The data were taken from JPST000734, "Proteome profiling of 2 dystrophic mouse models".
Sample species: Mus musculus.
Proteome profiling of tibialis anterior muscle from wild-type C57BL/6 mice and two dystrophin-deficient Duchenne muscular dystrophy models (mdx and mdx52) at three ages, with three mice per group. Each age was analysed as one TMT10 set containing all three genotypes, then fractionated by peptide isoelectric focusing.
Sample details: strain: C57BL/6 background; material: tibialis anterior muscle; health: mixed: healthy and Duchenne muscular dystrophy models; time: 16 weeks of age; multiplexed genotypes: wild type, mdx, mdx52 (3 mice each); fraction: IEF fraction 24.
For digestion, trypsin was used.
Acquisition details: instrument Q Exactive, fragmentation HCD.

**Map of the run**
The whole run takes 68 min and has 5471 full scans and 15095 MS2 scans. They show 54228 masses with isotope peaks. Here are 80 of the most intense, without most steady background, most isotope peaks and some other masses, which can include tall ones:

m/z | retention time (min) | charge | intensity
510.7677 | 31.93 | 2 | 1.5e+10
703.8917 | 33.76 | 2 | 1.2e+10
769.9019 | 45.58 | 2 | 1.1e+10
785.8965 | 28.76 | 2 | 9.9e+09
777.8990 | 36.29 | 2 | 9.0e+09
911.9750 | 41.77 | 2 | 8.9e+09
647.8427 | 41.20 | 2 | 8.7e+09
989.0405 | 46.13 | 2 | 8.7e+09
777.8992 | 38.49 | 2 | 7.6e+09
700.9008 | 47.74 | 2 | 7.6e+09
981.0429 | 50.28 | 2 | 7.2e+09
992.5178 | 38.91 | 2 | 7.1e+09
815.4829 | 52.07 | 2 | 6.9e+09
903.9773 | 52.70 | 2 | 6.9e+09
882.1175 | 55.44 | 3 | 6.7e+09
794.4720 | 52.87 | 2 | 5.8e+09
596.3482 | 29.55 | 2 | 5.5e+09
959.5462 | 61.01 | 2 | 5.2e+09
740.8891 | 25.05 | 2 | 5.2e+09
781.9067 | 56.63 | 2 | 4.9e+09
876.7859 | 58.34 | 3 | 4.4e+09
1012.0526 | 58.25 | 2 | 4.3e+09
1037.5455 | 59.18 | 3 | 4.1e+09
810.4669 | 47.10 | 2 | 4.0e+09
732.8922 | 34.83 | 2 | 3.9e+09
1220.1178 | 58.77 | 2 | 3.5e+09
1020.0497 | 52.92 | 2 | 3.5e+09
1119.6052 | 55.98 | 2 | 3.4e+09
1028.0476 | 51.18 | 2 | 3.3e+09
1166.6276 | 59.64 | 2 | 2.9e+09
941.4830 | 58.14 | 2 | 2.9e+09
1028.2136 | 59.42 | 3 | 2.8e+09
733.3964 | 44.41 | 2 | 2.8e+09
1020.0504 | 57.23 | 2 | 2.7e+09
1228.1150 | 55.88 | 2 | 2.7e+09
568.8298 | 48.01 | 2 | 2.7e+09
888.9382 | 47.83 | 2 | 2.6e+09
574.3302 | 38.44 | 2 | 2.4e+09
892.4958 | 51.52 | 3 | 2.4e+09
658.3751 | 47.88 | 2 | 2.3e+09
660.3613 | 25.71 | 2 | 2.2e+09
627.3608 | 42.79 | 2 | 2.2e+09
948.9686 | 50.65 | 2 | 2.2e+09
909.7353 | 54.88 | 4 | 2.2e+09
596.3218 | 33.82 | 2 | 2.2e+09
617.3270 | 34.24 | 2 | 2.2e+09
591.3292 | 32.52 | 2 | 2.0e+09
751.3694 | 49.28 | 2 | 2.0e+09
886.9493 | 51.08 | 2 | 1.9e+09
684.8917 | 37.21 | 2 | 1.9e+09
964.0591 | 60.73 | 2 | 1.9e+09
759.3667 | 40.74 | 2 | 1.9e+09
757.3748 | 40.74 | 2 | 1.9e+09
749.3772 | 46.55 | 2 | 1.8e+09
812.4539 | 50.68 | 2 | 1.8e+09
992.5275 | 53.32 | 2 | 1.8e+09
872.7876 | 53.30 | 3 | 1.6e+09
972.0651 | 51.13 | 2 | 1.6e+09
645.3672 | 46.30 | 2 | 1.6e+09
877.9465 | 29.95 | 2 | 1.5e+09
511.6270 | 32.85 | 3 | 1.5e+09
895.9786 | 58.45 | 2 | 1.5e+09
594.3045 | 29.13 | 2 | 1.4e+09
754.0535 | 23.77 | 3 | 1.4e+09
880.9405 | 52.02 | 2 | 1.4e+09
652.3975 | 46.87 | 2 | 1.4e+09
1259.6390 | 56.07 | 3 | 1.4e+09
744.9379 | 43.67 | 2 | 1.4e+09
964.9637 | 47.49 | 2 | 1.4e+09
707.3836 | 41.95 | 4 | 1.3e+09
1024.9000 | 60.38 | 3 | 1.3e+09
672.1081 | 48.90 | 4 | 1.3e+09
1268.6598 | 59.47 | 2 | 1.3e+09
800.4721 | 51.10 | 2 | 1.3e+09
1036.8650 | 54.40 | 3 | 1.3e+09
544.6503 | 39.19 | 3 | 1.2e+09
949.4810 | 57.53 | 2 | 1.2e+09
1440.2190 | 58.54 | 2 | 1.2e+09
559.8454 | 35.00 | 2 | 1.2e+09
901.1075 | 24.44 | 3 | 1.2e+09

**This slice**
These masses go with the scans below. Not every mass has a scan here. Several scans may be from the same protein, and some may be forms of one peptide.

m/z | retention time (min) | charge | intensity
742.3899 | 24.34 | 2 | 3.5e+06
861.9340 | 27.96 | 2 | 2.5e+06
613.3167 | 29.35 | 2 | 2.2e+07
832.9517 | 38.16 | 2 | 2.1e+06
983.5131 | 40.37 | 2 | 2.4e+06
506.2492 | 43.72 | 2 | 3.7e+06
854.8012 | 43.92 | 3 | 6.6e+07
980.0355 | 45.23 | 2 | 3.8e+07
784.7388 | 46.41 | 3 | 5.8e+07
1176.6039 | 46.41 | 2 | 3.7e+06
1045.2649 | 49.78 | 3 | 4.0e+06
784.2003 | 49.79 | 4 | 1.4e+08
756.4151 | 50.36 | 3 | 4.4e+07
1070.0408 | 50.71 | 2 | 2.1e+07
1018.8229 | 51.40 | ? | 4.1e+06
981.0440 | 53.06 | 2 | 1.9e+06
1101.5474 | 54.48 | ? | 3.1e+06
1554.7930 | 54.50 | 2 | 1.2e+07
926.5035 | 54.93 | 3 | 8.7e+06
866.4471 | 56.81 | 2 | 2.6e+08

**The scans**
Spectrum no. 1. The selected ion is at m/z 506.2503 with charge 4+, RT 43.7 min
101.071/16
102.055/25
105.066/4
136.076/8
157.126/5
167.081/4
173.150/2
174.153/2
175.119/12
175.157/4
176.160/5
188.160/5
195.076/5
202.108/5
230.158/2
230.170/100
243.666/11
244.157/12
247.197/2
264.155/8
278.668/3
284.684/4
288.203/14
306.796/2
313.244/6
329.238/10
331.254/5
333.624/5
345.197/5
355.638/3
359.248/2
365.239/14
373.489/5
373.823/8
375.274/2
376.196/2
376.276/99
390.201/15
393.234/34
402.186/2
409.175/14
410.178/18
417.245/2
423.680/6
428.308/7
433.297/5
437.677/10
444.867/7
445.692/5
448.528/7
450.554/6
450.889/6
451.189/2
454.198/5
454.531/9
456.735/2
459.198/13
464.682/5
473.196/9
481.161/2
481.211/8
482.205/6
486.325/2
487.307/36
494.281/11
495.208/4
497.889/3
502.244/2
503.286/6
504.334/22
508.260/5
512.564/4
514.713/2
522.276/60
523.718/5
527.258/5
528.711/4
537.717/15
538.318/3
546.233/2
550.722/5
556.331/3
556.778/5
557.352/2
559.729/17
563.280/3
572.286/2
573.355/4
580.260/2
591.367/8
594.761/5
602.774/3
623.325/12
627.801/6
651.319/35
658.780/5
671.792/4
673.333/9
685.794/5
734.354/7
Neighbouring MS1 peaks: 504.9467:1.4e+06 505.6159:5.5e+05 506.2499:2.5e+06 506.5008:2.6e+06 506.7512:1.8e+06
Fragment assignments:
376.276,y1 +K(tmt)
504.334,y2 +Q
591.367,y3 +S
393.234,b1 +(tmt)-Y
522.276,b2 +E
651.319,b3 +E
359.248,y1-NH3
486.325,y2-H2O
487.307,y2-NH3
244.157,y2-NH3(2+)
573.355,y3-H2O
527.258,y7-H2O(2+)
734.354,b4-H2O
365.239,a1
494.281,a2
623.325,a3
481.161,internal AELE(ca)
101.071,immonium Q
102.055,immonium E
136.076,immonium Y
230.170,whole tag
Best candidate: (tmt)-YEETQAELEASQK(tmt) and a calcium ion in place of two protons (+37.947 Da), position not fixed by the fragments - 90%

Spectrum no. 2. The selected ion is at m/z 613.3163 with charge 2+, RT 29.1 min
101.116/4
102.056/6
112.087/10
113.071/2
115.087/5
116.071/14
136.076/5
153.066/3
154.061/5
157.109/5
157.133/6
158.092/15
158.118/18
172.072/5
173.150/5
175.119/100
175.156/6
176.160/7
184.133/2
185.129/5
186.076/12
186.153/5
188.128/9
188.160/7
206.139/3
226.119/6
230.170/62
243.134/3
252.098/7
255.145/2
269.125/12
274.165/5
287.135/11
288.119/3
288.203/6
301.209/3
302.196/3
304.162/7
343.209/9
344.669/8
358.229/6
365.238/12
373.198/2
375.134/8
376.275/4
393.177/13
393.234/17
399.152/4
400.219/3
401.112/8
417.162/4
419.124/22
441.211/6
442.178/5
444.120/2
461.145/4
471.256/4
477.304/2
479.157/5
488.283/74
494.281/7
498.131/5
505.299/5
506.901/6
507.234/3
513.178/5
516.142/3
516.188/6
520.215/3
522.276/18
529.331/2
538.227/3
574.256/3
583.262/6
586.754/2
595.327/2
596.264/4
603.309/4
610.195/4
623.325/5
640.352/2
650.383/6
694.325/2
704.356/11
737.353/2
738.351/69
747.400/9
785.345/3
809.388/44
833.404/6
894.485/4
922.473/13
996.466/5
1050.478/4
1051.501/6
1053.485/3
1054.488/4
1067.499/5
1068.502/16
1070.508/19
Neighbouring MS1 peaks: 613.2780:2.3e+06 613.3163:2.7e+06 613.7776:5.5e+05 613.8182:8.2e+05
Fragment assignments:
175.119,y1 +R
304.162,y2 +Q(deam)
488.283,y4 +AI
603.309,y5 +D
704.356,y6 +T
833.404,y7 +E
393.234,b1 +(tmt)-Y
522.276,b2 +E
623.325,b3 +T
738.351,b4 +D
809.388,b5 +A
922.473,b6 +I
157.109,y1-H2O
158.092,y1-NH3
287.135,y2-NH3
400.219,y3-NH3
471.256,y4-NH3
365.238,a1
494.281,a2
595.327,a3
157.133,internal AI-CO
185.129,internal AI
243.134,internal IQ(deam)
288.119,internal TDA
417.162,internal ETDA
102.056,immonium E
112.087,immonium R-NH3
136.076,immonium Y
230.170,whole tag
Best candidate: (tmt)-YETDAIQ(deam)R - 99%

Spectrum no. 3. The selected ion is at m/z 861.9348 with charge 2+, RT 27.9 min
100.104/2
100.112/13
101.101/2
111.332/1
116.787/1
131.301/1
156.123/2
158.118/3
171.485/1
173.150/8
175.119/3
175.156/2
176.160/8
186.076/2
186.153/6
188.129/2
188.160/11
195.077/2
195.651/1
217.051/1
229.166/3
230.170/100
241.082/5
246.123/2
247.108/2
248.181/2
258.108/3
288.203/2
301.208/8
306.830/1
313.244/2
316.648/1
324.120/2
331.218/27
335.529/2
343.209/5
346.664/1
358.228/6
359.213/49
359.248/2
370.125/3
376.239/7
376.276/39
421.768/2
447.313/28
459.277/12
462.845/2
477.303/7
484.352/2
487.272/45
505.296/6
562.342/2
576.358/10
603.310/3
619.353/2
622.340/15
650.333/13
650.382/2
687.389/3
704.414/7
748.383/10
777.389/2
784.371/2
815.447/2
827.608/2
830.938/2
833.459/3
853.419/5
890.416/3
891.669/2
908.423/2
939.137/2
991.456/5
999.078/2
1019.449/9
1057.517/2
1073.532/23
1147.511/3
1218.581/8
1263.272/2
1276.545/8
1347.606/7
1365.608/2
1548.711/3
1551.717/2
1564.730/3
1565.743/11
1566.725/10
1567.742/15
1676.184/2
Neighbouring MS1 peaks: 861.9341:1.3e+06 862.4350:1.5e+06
Fragment assignments:
376.276,y1 +K(tmt)
447.313,y2 +A
576.358,y3 +E
704.414,y4 +Q
833.459,y5 +E
1073.532,y7 +E(-h2o)E
359.213,b1 +(tmt)-E
487.272,b2 +Q
650.333,b3 +Y
890.416,b5 +E(-h2o)E
1019.449,b6 +E
1147.511,b7 +Q
1276.545,b8 +E
359.248,y1-NH3
687.389,y4-NH3
815.447,y5-H2O
1218.581,y8-H2O
331.218,a1
459.277,a2
622.340,a3
991.456,a6
853.419,precursor-NH3(2+)
241.082,internal E(-h2o)E
258.108,internal EQ
370.125,internal E(-h2o)EE
230.170,whole tag
Best candidate: (tmt)-EQYE(-h2o)EEQEAK(tmt) - 35%; or (tmt)-EQYEE(-h2o)EQEAK(tmt) - 35%; or (tmt)-EQYEEE(-h2o)QEAK(tmt) - 20%

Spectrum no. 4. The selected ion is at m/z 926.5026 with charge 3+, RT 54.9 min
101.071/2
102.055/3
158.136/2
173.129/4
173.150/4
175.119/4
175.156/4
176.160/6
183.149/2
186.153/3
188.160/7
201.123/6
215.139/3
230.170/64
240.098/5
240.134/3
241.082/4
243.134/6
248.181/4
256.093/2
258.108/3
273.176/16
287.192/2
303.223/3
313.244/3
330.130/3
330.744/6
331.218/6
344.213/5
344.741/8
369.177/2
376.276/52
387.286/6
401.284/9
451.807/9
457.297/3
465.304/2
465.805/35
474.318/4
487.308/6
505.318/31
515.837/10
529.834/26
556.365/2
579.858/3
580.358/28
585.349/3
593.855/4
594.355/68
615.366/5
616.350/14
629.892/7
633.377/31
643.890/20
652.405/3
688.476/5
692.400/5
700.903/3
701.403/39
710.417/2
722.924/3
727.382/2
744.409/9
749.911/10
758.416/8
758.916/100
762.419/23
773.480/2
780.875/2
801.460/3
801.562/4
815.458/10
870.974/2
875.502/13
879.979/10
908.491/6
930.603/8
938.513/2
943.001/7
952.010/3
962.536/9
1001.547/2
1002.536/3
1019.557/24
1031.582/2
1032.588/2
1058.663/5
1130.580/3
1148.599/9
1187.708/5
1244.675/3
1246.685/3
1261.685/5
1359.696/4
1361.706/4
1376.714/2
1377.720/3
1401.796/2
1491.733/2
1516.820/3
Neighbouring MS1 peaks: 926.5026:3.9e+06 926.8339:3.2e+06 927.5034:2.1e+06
Fragment assignments:
376.276,y1 +K(tmt)
505.318,y2 +E
633.377,y3 +Q
762.419,y4 +E
875.502,y5 +L
962.536,y6 +S
1019.557,y7 +G
1148.599,y8 +E
1261.685,y9 +L
1376.714,y10 +D
1491.733,y11 +D
331.218,b1 +(tmt)-T
688.476,b2 +K(tmt)
344.741,b2(2+)
801.562,b3 +L
401.284,b3(2+)
930.603,b4 +E
465.805,b4(2+)
1058.663,b5 +Q
529.834,b5(2+)
1187.708,b6 +Q(deam)
594.355,b6(2+)
643.890,b7(2+) +V
1401.796,b8 +D
701.403,b8(2+)
1516.820,b9 +D
758.916,b9(2+)
815.458,b10(2+) +L
879.979,b11(2+) +E
908.491,b12(2+) +G
952.010,b13(2+) +S
487.308,y2-H2O
615.366,y3-H2O
616.350,y3-NH3
744.409,y4-H2O
1001.547,y7-H2O
1002.536,y7-NH3
1130.580,y8-H2O
1359.696,y10-NH3
585.349,b6-H2O(2+)
692.400,b8-H2O(2+)
749.911,b9-H2O(2+)
870.974,b11-H2O(2+)
943.001,b13-H2O(2+)
303.223,a1
173.129,internal SL-CO
201.123,internal SL
215.139,internal LE-CO
240.098,internal EQ-H2O
243.134,internal LE
258.108,internal EQ
330.130,internal VDD
101.071,immonium Q
102.055,immonium E
230.170,whole tag
1377.720,y10 iso1
Best candidate: (tmt)-TK(tmt)LEQQ(deam)VDDLEGSLEQEK(tmt) - 99%

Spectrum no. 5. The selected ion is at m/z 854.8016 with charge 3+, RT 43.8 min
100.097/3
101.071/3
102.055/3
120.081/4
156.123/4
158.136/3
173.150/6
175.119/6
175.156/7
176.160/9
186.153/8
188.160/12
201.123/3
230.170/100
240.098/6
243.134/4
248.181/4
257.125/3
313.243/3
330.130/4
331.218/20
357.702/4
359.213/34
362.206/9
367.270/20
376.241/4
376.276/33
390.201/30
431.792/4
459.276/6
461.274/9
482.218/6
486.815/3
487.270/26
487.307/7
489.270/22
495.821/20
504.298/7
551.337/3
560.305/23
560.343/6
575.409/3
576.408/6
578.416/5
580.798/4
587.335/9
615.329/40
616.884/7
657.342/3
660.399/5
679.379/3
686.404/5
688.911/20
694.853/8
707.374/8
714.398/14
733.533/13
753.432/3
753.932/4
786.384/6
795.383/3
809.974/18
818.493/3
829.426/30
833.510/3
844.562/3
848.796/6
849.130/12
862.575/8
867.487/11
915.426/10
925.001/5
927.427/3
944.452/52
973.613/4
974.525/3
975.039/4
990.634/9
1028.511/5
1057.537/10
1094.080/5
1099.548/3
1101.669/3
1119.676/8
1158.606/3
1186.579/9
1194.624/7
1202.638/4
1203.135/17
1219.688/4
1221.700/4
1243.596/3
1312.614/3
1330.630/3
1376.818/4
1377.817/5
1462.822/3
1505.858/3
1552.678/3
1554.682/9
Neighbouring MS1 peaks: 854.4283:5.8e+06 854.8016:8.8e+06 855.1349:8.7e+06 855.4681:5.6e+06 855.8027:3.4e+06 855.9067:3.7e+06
Fragment assignments:
376.276,y1 +K(tmt)
733.533,y2 +K(tmt)
367.270,y2(2+)
862.575,y3 +E
431.792,y3(2+)
990.634,y4 +Q
495.821,y4(2+)
1119.676,y5 +E
560.343,y5(2+)
616.884,y6(2+) +L
660.399,y7(2+) +S
1376.818,y8 +G
688.911,y8(2+)
1505.858,y9 +E
753.432,y9(2+)
809.974,y10(2+) +L
867.487,y11(2+) +D
925.001,y12(2+) +D
359.213,b1 +(tmt)-E
487.270,b2 +Q
615.329,b3 +Q
714.398,b4 +V
829.426,b5 +D
944.452,b6 +D
1057.537,b7 +L
1186.579,b8 +E
1243.596,b9 +G
1330.630,b10 +S
844.562,y3-H2O
973.613,y4-NH3
486.815,y4-H2O(2+)
487.307,y4-NH3(2+)
1101.669,y5-H2O
551.337,y5-H2O(2+)
927.427,b6-NH3
1312.614,b10-H2O
331.218,a1
459.276,a2
587.335,a3
686.404,a4
848.796,precursor-H2O(3+)
849.130,precursor-NH3(3+)
201.123,internal SL
243.134,internal LE
257.125,internal QQ
330.130,internal VDD
101.071,immonium Q
102.055,immonium E
230.170,whole tag
753.932,y9(2+) iso1
1377.817,y8 iso1
Best candidate: (tmt)-EQQVDDLEGSLEQEK(tmt)K(tmt) - 99%

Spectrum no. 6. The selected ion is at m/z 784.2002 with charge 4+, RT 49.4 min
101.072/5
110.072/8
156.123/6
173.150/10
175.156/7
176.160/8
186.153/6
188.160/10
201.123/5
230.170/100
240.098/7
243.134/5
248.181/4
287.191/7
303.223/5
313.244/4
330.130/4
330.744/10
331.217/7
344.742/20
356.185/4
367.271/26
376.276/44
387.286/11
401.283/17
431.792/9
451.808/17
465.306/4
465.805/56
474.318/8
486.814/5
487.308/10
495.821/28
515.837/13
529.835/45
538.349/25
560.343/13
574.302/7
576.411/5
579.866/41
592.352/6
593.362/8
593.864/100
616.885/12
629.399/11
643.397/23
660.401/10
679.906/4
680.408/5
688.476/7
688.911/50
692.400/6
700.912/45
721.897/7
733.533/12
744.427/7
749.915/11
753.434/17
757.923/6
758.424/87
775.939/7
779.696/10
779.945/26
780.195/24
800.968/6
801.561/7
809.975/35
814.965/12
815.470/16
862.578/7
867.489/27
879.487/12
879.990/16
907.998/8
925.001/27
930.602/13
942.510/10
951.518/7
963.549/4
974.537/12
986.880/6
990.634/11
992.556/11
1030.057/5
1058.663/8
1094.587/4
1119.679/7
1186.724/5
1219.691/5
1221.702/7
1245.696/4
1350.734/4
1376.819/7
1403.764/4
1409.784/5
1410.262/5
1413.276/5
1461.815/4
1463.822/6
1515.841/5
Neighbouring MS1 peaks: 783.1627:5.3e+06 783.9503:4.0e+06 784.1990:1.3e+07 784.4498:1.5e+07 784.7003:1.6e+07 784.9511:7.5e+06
Compared with scan 5, this peptide measures about 571.39 Da heavier. The peaks in common include that scan's y6(2+), y7(2+), y8, y8(2+), y9(2+), y10(2+), y11(2+) and y12(2+). Moved by the same mass: scan 5's b1 to 930.602 (b4 here), b2 to 1058.663 (b5 here), b3 to 1186.724 (b6 here), b6 to 1515.841 (b9 here).
Fragment assignments:
376.276,y1 +K(tmt)
733.533,y2 +K(tmt)
367.271,y2(2+)
862.578,y3 +E
431.792,y3(2+)
990.634,y4 +Q
495.821,y4(2+)
1119.679,y5 +E
560.343,y5(2+)
616.885,y6(2+) +L
660.401,y7(2+) +S
1376.819,y8 +G
688.911,y8(2+)
753.434,y9(2+) +E
809.975,y10(2+) +L
867.489,y11(2+) +D
925.001,y12(2+) +D
974.537,y13(2+) +V
331.217,b1 +(tmt)-T
688.476,b2 +K(tmt)
344.742,b2(2+)
801.561,b3 +L
401.283,b3(2+)
930.602,b4 +E
465.805,b4(2+)
1058.663,b5 +Q
529.835,b5(2+)
1186.724,b6 +Q
593.864,b6(2+)
643.397,b7(2+) +V
700.912,b8(2+) +D
1515.841,b9 +D
758.424,b9(2+)
814.965,b10(2+) +L
879.487,b11(2+) +E
907.998,b12(2+) +G
951.518,b13(2+) +S
486.814,y4-H2O(2+)
487.308,y4-NH3(2+)
679.906,y8-H2O(2+)
744.427,y9-H2O(2+)
800.968,y10-H2O(2+)
1030.057,y14-NH3(2+)
692.400,b8-NH3(2+)
749.915,b9-NH3(2+)
942.510,b13-H2O(2+)
303.223,a1
779.696,precursor-H2O(4+)
779.945,precursor-NH3(4+)
201.123,internal SL
243.134,internal LE
330.130,internal VDD
101.072,immonium Q
230.170,whole tag
680.408,y8-H2O(2+) iso1
780.195,precursor-NH3(4+) iso1
815.470,b10(2+) iso1
879.990,b11(2+) iso1
Best candidate: (tmt)-TK(tmt)LEQQVDDLEGSLEQEK(tmt)K(tmt) - 99%

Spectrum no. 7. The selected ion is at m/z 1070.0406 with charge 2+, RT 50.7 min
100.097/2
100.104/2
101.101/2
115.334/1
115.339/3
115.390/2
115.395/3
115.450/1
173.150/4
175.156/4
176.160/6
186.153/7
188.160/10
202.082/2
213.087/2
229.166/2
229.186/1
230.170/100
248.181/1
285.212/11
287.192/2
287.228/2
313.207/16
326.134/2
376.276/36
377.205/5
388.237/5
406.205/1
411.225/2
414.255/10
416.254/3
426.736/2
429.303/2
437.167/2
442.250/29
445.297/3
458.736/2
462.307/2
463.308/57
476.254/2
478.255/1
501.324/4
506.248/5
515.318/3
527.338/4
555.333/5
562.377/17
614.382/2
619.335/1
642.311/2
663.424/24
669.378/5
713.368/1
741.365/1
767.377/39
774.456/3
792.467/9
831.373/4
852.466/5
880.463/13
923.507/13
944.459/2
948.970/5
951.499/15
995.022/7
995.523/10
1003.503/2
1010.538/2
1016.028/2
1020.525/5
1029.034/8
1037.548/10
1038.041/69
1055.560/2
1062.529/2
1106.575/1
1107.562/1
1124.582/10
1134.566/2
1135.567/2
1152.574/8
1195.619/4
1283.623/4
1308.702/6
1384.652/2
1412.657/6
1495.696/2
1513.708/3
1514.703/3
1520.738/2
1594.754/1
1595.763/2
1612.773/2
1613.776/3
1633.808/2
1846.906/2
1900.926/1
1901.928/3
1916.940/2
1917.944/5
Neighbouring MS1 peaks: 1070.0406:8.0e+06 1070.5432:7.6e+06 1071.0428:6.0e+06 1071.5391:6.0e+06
Fragment assignments:
376.276,y1 +K(tmt)
463.308,y2 +S
562.377,y3 +V
663.424,y4 +T
792.467,y5 +E
923.507,y6 +M
1037.548,y7 +N
1124.582,y8 +S
1195.619,y9 +A
1308.702,y10 +L
1520.738,y12 +D(-h2o)D
377.205,b1 +(tmt)-M(ox)
506.248,b2 +E
619.335,b3 +I
831.373,b5 +D(-h2o)D
944.459,b6 +L
445.297,y2-H2O
774.456,y5-H2O
1020.525,y7-NH3
1106.575,y8-H2O
1107.562,y8-NH3
442.250,b2-CH4SO
555.333,b3-CH4SO
767.377,b5-CH4SO
880.463,b6-CH4SO
951.499,b7-CH4SO
1152.574,b9-CH4SO
1412.657,b11-CH4SO
1513.708,b12-CH4SO
1612.773,b13-CH4SO
478.255,a2
1038.041,precursor-CH4SO(2+)
326.134,internal ID(-h2o)D
230.170,whole tag
1514.703,b12-CH4SO iso1
1613.776,b13-CH4SO iso1
Best candidate: (tmt)-M(ox)EID(-h2o)DLASNMETVSK(tmt) - 45%; or (tmt)-M(ox)EIDD(-h2o)LASNMETVSK(tmt) - 45%

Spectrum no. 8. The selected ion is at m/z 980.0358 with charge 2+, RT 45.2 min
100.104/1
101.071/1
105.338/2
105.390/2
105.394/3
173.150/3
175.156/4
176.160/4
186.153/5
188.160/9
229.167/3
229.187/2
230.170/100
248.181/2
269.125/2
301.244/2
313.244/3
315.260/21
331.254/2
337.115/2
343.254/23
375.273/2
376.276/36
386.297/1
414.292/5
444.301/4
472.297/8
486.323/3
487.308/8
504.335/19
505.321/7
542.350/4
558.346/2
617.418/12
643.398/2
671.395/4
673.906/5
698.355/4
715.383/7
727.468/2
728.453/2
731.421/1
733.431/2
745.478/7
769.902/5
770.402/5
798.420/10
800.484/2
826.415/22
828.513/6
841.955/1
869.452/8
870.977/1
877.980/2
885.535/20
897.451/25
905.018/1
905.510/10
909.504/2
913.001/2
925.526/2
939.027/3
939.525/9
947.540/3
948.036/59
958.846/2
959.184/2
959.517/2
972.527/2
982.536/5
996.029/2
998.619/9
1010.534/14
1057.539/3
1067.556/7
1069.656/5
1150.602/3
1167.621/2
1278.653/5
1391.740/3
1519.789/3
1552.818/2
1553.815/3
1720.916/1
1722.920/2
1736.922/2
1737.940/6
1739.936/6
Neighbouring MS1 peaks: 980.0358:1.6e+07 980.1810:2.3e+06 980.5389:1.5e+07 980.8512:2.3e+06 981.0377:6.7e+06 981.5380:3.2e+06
Fragment assignments:
376.276,y1 +K(tmt)
504.335,y2 +Q
617.418,y3 +L
745.478,y4 +Q
343.254,b1 +(tmt)-I
472.297,b2 +E
698.355,b4 +D(-h2o)E
826.415,b5 +Q
897.451,b6 +A
1010.534,b7 +L
1067.556,b8 +G
486.323,y2-H2O
487.308,y2-NH3
727.468,y4-H2O
728.453,y4-NH3
828.513,y5-CH4SO
885.535,y6-CH4SO
998.619,y7-CH4SO
1069.656,y8-CH4SO
1552.818,y12-CH4SO
1150.602,b9-CH4SO
1278.653,b10-CH4SO
1391.740,b11-CH4SO
1519.789,b12-CH4SO
315.260,a1
444.301,a2
798.420,a5
869.452,a6
982.536,a7
948.036,precursor-CH4SO(2+)
101.071,immonium Q
230.170,whole tag
1553.815,y12-CH4SO iso1
Best candidate: (tmt)-IED(-h2o)EQALGM(ox)QLQK(tmt) - 75%; or (tmt)-IEDE(-h2o)QALGM(ox)QLQK(tmt) - 15%

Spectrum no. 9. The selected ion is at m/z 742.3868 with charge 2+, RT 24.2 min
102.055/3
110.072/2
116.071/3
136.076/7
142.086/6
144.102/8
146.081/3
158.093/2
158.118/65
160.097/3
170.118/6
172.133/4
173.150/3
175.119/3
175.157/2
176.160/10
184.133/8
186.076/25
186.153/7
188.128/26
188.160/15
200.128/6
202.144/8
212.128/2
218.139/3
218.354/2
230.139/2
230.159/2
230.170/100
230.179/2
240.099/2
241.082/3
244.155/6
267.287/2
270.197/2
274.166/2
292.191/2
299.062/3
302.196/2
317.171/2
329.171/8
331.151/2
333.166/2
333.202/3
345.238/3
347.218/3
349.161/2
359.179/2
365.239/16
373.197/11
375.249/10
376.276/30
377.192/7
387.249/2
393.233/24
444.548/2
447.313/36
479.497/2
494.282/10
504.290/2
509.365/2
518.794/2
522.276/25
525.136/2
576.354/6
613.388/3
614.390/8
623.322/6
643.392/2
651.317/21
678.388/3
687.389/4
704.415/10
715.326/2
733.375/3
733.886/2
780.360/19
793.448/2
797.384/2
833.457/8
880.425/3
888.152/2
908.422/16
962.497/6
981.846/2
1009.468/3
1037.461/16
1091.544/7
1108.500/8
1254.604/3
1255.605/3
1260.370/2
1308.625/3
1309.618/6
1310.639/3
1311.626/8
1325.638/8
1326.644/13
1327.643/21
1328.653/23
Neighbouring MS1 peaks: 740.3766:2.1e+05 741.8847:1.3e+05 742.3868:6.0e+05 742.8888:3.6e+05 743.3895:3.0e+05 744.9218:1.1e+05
Fragment assignments:
376.276,y1 +K(tmt)
447.313,y2 +A
576.354,y3 +E
704.415,y4 +Q
833.457,y5 +E
962.497,y6 +E
1091.544,y7 +E
393.233,b1 +(tmt)-Y
522.276,b2 +E
651.317,b3 +E
780.360,b4 +E
908.422,b5 +Q
1037.461,b6 +E
1108.500,b7 +A
687.389,y4-NH3
365.239,a1
494.282,a2
623.322,a3
880.425,a5
1009.468,a6
733.375,precursor-H2O(2+)
102.055,immonium E
136.076,immonium Y
230.170,whole tag
Best candidate: (tmt)-YEEEQEAK(tmt) - 99%

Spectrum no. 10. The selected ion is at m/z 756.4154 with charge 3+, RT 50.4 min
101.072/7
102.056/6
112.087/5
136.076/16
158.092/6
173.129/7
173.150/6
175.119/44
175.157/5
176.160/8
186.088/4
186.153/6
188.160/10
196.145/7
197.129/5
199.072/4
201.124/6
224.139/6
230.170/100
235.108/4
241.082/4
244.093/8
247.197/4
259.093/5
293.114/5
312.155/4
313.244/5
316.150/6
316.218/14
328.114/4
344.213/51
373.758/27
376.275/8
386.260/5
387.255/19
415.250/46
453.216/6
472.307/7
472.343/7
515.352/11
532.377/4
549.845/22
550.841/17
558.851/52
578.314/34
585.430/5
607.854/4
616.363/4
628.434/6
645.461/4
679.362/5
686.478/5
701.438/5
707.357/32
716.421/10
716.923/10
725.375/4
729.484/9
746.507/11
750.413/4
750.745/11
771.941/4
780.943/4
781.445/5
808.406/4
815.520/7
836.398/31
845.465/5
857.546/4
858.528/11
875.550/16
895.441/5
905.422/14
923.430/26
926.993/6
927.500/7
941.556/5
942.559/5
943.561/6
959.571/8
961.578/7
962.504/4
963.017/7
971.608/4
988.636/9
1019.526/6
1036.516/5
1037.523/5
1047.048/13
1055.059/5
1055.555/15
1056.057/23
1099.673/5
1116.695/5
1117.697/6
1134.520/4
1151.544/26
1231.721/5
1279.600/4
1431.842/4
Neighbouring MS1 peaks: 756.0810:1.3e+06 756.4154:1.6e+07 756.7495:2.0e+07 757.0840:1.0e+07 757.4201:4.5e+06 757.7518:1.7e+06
Fragment assignments:
175.119,y1 +R
532.377,y2 +K(tmt)
645.461,y3 +L
746.507,y4 +T
373.758,y4(2+)
875.550,y5 +E
988.636,y6 +L
1116.695,y7 +Q
558.851,y7(2+)
1231.721,y8 +D
616.363,y8(2+)
1431.842,y10 +SL
716.421,y10(2+)
780.943,y11(2+) +E
845.465,y12(2+) +E
926.993,y13(2+) +Y
344.213,b1 +(tmt)-N
415.250,b2 +A
578.314,b3 +Y
707.357,b4 +E
836.398,b5 +E
923.430,b6 +S
1036.516,b7 +L
1151.544,b8 +D
1279.600,b9 +Q
158.092,y1-NH3
515.352,y2-NH3
628.434,y3-NH3
729.484,y4-NH3
857.546,y5-H2O
858.528,y5-NH3
971.608,y6-NH3
1099.673,y7-NH3
549.845,y7-H2O(2+)
607.854,y8-NH3(2+)
771.941,y11-H2O(2+)
905.422,b6-H2O
1134.520,b8-NH3
316.218,a1
387.255,a2
679.362,a4
808.406,a5
895.441,a6
750.413,precursor-H2O(3+)
750.745,precursor-NH3(3+)
173.129,internal SL-CO
201.124,internal SL
235.108,internal AY
241.082,internal EE-H2O
244.093,internal DQ
259.093,internal EE
293.114,internal YE
316.150,internal SLD
701.438,internal ETLK(tmt)
101.072,immonium Q
102.056,immonium E
112.087,immonium R-NH3
136.076,immonium Y
230.170,whole tag
716.923,y10(2+) iso1
781.445,y11(2+) iso1
927.500,y13(2+) iso1
1037.523,b7 iso1
1117.697,y7 iso1
Best candidate: (tmt)-NAYEESLDQLETLK(tmt)R - 99%

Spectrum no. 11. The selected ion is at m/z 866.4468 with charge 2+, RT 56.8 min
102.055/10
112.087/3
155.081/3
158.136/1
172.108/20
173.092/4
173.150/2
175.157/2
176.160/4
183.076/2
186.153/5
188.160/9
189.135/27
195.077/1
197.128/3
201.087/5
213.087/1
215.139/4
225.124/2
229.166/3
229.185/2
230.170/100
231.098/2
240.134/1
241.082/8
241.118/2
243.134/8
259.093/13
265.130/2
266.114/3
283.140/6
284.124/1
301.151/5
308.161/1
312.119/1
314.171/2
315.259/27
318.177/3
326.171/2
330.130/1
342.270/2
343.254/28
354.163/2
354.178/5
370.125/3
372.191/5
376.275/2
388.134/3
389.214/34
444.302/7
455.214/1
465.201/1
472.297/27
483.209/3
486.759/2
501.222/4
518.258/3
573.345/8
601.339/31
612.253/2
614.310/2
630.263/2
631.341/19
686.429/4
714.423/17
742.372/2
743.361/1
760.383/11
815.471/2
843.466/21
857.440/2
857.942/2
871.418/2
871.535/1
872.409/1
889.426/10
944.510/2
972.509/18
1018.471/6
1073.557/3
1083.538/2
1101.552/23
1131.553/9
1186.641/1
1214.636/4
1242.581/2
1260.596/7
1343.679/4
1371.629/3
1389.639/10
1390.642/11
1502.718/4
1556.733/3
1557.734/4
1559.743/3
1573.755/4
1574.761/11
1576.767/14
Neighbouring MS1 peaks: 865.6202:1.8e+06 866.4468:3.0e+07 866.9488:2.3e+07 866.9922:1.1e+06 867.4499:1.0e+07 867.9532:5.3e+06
Fragment assignments:
189.135,y1 +R(me)
318.177,y2 +E
389.214,y3 +A
518.258,y4 +E
631.341,y5 +I
760.383,y6 +E
889.426,y7 +E
1018.471,y8 +E
1131.553,y9 +L
1260.596,y10 +E
1389.639,y11 +E
343.254,b1 +(tmt)-I
472.297,b2 +E
601.339,b3 +E
714.423,b4 +L
843.466,b5 +E
972.509,b6 +E
1101.552,b7 +E
1214.636,b8 +I
1343.679,b9 +E
172.108,y1-NH3
301.151,y2-NH3
372.191,y3-NH3
614.310,y5-NH3
742.372,y6-H2O
743.361,y6-NH3
871.418,y7-H2O
1242.581,y10-H2O
1371.629,y11-H2O
1083.538,b7-H2O
315.259,a1
444.302,a2
573.345,a3
686.429,a4
815.471,a5
944.510,a6
1073.557,a7
1186.641,a8
857.440,precursor-H2O(2+)
173.092,internal EA-CO
183.076,internal EA-H2O
201.087,internal EA
215.139,internal EL-CO
225.124,internal EL-H2O
231.098,internal EE-CO
241.082,internal EE-H2O
243.134,internal EL
259.093,internal EE
312.119,internal EAE-H2O
314.171,internal IEA
330.130,internal EAE
370.125,internal EEE-H2O
388.134,internal EEE
501.222,internal EELE
102.055,immonium E
230.170,whole tag
857.942,precursor-H2O(2+) iso1
1390.642,y11 iso1
Best candidate: (tmt)-IEELEEEIEAER(me) - 45%; or (tmt)-IEELEEELEAER(me) - 45%

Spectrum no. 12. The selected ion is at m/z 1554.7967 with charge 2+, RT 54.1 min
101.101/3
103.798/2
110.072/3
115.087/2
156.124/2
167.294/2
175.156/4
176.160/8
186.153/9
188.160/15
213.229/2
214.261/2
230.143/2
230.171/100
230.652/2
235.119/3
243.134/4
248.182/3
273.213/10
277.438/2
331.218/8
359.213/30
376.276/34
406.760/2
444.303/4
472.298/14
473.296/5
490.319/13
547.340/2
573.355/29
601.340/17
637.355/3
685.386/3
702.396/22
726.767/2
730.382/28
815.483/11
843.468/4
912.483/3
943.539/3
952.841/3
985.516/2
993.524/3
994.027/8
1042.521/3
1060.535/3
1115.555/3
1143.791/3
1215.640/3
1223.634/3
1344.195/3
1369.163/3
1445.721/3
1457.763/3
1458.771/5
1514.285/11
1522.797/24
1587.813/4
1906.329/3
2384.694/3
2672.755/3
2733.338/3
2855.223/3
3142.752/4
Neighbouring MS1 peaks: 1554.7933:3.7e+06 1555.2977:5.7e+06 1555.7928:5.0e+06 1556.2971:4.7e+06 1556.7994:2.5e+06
Fragment assignments:
376.276,y1 +K(tmt)
490.319,y2 +N
637.355,y3 +M(ox)
359.213,b1 +(tmt)-E
472.298,b2 +L
601.340,b3 +E
730.382,b4 +E
843.468,b5 +I
1215.640,b8 +SER
1457.763,b10 +LE
1115.555,b19(2+)
473.296,y2-NH3
573.355,y3-CH4SO
702.396,y4-CH4SO
815.483,y5-CH4SO
943.539,y6-CH4SO
1458.771,y13-CH4SO
1587.813,y14-CH4SO
912.483,b6-H2O
1042.521,b18-H2O(2+)
331.218,a1
444.303,a2
1522.797,precursor-CH4SO(2+)
243.134,internal LE
230.171,whole tag
Best candidate: (tmt)-ELEEISERLEEAGGATSAQIEM(ox)NK(tmt) - 99%

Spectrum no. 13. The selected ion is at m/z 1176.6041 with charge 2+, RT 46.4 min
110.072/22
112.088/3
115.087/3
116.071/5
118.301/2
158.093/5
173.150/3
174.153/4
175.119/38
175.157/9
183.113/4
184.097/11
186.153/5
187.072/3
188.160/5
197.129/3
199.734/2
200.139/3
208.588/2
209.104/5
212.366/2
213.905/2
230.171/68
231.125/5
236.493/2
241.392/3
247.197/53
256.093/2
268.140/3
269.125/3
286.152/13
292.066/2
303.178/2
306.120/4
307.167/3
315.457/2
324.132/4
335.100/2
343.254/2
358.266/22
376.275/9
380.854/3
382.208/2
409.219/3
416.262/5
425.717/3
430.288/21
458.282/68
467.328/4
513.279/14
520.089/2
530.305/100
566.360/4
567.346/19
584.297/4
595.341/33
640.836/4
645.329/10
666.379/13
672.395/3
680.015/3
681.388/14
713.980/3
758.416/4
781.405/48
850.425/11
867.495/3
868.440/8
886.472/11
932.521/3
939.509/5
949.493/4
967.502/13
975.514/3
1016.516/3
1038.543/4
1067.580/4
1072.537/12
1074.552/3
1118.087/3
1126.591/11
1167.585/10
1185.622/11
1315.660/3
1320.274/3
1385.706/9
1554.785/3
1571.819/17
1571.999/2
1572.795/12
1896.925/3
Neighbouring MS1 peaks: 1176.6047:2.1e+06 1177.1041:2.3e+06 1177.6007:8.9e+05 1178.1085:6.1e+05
Fragment assignments:
175.119,y1 +R
303.178,y2 +Q
416.262,y3 +L
530.305,y4 +N
645.329,y5 +D
758.416,y6 +I
886.472,y7 +Q
1072.537,y9 +GE
1185.622,y10 +L
1385.706,y12 +AE
458.282,b1 +(tmt)-K(succ)
595.341,b2 +H
666.379,b3 +A
781.405,b4 +D
868.440,b5 +S
967.502,b6 +V
1038.543,b7 +A
1167.585,b8 +E
640.836,b9(2+) +L
158.093,y1-NH3
286.152,y2-NH3
513.279,y4-NH3
1554.785,y14-NH3
850.425,b5-H2O
949.493,b6-H2O
1016.516,b16-H2O(2+)
430.288,a1
567.346,a2
939.509,a6
187.072,internal AD
209.104,internal HA
324.132,internal HAD
110.072,immonium H
112.088,immonium R-NH3
230.171,whole tag
Best candidate: (tmt)-K(succ)HADSVAELGEQIDNLQR - 90%

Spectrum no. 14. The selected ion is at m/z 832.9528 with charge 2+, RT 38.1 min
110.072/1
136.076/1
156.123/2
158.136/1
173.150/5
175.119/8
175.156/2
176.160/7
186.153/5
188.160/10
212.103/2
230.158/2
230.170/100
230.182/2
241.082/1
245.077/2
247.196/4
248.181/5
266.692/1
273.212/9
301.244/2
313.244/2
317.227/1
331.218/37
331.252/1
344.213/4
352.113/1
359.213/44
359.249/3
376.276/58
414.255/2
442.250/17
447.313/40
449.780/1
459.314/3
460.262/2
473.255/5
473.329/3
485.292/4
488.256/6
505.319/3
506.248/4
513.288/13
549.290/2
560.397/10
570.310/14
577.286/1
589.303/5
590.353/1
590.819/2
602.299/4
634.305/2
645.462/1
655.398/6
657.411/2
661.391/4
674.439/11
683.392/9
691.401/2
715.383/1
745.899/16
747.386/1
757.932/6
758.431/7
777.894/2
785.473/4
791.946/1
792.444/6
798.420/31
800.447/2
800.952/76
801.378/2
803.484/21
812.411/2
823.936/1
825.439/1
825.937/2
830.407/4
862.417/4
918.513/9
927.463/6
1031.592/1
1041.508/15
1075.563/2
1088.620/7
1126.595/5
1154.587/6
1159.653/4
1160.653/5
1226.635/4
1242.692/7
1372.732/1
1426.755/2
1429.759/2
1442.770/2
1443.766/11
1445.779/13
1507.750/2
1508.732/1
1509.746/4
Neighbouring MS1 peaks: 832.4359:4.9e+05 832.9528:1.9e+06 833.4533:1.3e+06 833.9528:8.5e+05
Fragment assignments:
376.276,y1 +K(tmt)
447.313,y2 +A
560.397,y3 +I
674.439,y4 +N
803.484,y5 +E
918.513,y6 +D
1031.592,y7 +L
1088.620,y8 +G
1159.653,y9 +A
359.213,b1 +(tmt)-E
506.248,b2 +M(ox)
577.286,b3 +A
634.305,b4 +G
747.386,b5 +L
862.417,b6 +D
359.249,y1-NH3
657.411,y4-NH3
785.473,y5-H2O
1242.692,y10-CH4SO
442.250,b2-CH4SO
513.288,b3-CH4SO
570.310,b4-CH4SO
683.392,b5-CH4SO
798.420,b6-CH4SO
927.463,b7-CH4SO
1041.508,b8-CH4SO
1154.587,b9-CH4SO
331.218,a1
549.290,a3
800.952,precursor-CH4SO(2+)
230.170,whole tag
1160.653,y9 iso1
Best candidate: (tmt)-EM(ox)AGLDENIAK(tmt) - 99%

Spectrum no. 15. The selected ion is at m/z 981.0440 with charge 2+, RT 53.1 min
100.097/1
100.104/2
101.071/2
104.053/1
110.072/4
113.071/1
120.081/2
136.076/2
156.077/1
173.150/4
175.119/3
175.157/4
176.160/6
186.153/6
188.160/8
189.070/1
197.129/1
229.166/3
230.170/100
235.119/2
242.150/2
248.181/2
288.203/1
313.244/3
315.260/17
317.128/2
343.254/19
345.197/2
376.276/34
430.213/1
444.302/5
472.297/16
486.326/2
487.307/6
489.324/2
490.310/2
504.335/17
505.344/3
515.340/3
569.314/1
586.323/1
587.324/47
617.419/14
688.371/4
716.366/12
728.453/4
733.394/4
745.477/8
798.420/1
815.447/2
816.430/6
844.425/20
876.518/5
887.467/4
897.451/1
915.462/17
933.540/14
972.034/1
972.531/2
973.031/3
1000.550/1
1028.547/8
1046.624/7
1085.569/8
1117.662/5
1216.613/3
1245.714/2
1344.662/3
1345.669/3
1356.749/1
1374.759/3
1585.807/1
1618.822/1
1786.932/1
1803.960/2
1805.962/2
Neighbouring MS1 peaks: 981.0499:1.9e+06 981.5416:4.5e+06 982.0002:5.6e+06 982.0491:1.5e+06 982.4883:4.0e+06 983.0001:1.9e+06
Fragment assignments:
376.276,y1 +K(tmt)
504.335,y2 +Q
617.419,y3 +L
745.477,y4 +Q
876.518,y5 +M
933.540,y6 +G
1046.624,y7 +L
1117.662,y8 +A
1245.714,y9 +Q
1374.759,y10 +E
1618.822,y12 +ED
343.254,b1 +(tmt)-I
472.297,b2 +E
587.324,b3 +D
716.366,b4 +E
844.425,b5 +Q
915.462,b6 +A
1028.547,b7 +L
1085.569,b8 +G
1216.613,b9 +M
1344.662,b10 +Q
1585.807,b12 +LQ
486.326,y2-H2O
487.307,y2-NH3
728.453,y4-NH3
1356.749,y10-H2O
569.314,b3-H2O
897.451,b6-H2O
315.260,a1
444.302,a2
688.371,a4
816.430,a5
887.467,a6
1000.550,a7
972.034,precursor-H2O(2+)
972.531,precursor-NH3(2+)
189.070,internal GM
242.150,internal QL
317.128,internal GMQ
430.213,internal LGMQ
101.071,immonium Q
104.053,immonium M
230.170,whole tag
973.031,precursor-NH3(2+) iso1
1345.669,b10 iso1
Best candidate: (tmt)-IEDEQALGMQLQK(tmt) - 99%

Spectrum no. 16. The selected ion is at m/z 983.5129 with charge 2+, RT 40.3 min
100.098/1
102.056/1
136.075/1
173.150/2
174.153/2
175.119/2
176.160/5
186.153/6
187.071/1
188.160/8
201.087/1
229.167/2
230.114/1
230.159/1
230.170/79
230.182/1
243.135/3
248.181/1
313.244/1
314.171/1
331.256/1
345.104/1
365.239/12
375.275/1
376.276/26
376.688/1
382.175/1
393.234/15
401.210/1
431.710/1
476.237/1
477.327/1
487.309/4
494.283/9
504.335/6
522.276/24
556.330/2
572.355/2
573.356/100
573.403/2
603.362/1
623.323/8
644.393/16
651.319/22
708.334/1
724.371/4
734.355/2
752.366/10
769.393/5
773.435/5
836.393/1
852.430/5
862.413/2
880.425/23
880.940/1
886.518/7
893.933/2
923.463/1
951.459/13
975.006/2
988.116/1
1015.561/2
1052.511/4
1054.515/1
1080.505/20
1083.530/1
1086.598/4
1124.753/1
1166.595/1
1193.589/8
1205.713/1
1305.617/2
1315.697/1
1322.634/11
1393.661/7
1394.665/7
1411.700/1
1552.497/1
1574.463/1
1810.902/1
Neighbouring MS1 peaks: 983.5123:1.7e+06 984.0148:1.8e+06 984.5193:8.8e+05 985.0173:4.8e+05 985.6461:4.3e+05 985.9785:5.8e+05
Against scan 1, the neutral mass is about 55.96 Da lighter. The peaks in common include that scan's b1, b2, b3, y1 and y2.
Fragment assignments:
376.276,y1 +K(tmt)
504.335,y2 +Q
573.356,y3 +S(-h2o)
644.393,y4 +A
773.435,y5 +E
886.518,y6 +L
1015.561,y7 +E
1086.598,y8 +A
1315.697,y10 +TQ
393.234,b1 +(tmt)-Y
522.276,b2 +E
651.319,b3 +E
752.366,b4 +T
880.425,b5 +Q
951.459,b6 +A
1080.505,b7 +E
1193.589,b8 +L
1322.634,b9 +E
1393.661,b10 +A
487.309,y2-NH3
556.330,y3-NH3
734.355,b4-H2O
862.413,b5-H2O
1305.617,b9-NH3
365.239,a1
494.283,a2
623.323,a3
724.371,a4
852.430,a5
923.463,a6
1052.511,a7
975.006,precursor-NH3(2+)
201.087,internal AE
230.114,internal TQ
243.135,internal EL
314.171,internal AEL
102.056,immonium E
136.075,immonium Y
230.170,whole tag
1394.665,b10 iso1
Best candidate: (tmt)-YEETQAELEAS(-h2o)QK(tmt) - 90%

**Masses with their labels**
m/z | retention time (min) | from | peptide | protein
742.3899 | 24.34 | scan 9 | (tmt)-YEEEQEAK(tmt) | Myh4 (or a close relative)
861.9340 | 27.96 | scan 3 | (tmt)-EQYE(-h2o)EEQEAK(tmt) (site uncertain) | Myh4 (or a close relative)
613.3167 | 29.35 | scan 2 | (tmt)-YETDAIQ(deam)R | Myh4 (or a close relative)
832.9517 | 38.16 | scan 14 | (tmt)-EM(ox)AGLDENIAK(tmt) | Myh4 (or a close relative)
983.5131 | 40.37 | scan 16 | (tmt)-YEETQAELEAS(-h2o)QK(tmt) | Myh4
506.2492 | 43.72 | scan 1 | (tmt)-YEETQAELEASQK(tmt) + a calcium ion in place of two protons (+37.947 Da) (site open) | Myh4
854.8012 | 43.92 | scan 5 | (tmt)-EQQVDDLEGSLEQEK(tmt)K(tmt) | Myh4 (or a close relative)
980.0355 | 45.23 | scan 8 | (tmt)-IED(-h2o)EQALGM(ox)QLQK(tmt) (site uncertain) | Myh4 (or a close relative)
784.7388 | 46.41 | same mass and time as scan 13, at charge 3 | (tmt)-K(succ)HADSVAELGEQIDNLQR | Myh4 (or a close relative)
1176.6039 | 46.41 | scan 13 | (tmt)-K(succ)HADSVAELGEQIDNLQR | Myh4 (or a close relative)
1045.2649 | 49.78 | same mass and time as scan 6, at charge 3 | (tmt)-TK(tmt)LEQQVDDLEGSLEQEK(tmt)K(tmt) | Myh4 (or a close relative)
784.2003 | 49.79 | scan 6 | (tmt)-TK(tmt)LEQQVDDLEGSLEQEK(tmt)K(tmt) | Myh4 (or a close relative)
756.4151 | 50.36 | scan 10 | (tmt)-NAYEESLDQLETLK(tmt)R | Myh4 (or a close relative)
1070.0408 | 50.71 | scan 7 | (tmt)-M(ox)EID(-h2o)DLASNMETVSK(tmt) (site uncertain) | Myh4
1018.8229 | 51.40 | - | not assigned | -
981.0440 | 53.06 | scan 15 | (tmt)-IEDEQALGMQLQK(tmt) | Myh4 (or a close relative)
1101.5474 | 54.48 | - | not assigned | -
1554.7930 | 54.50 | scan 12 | (tmt)-ELEEISERLEEAGGATSAQIEM(ox)NK(tmt) | Myh4 (or a close relative)
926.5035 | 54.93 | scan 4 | (tmt)-TK(tmt)LEQQ(deam)VDDLEGSLEQEK(tmt) | Myh4 (or a close relative)
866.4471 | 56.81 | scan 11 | (tmt)-IEELEEEIEAER(me) (I or L uncertain) | Myh4 (or a close relative)

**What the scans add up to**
- Scans 1, 2, 3, 4, 5, 6, 7, 8, 9, 10, 11, 12, 13, 14, 15 and 16: 14 peptides of Myosin-4 (Myh4, Q5SX39). These scans cover residues 985-995, 1029-1047, 1098-1110, 1119-1130, 1146-1169, 1199-1216, 1230-1244, 1349-1358, 1379-1386, 1464-1476 and 1490-1504 of its 1939 residues. 12 of the peptides could also come from a close relative.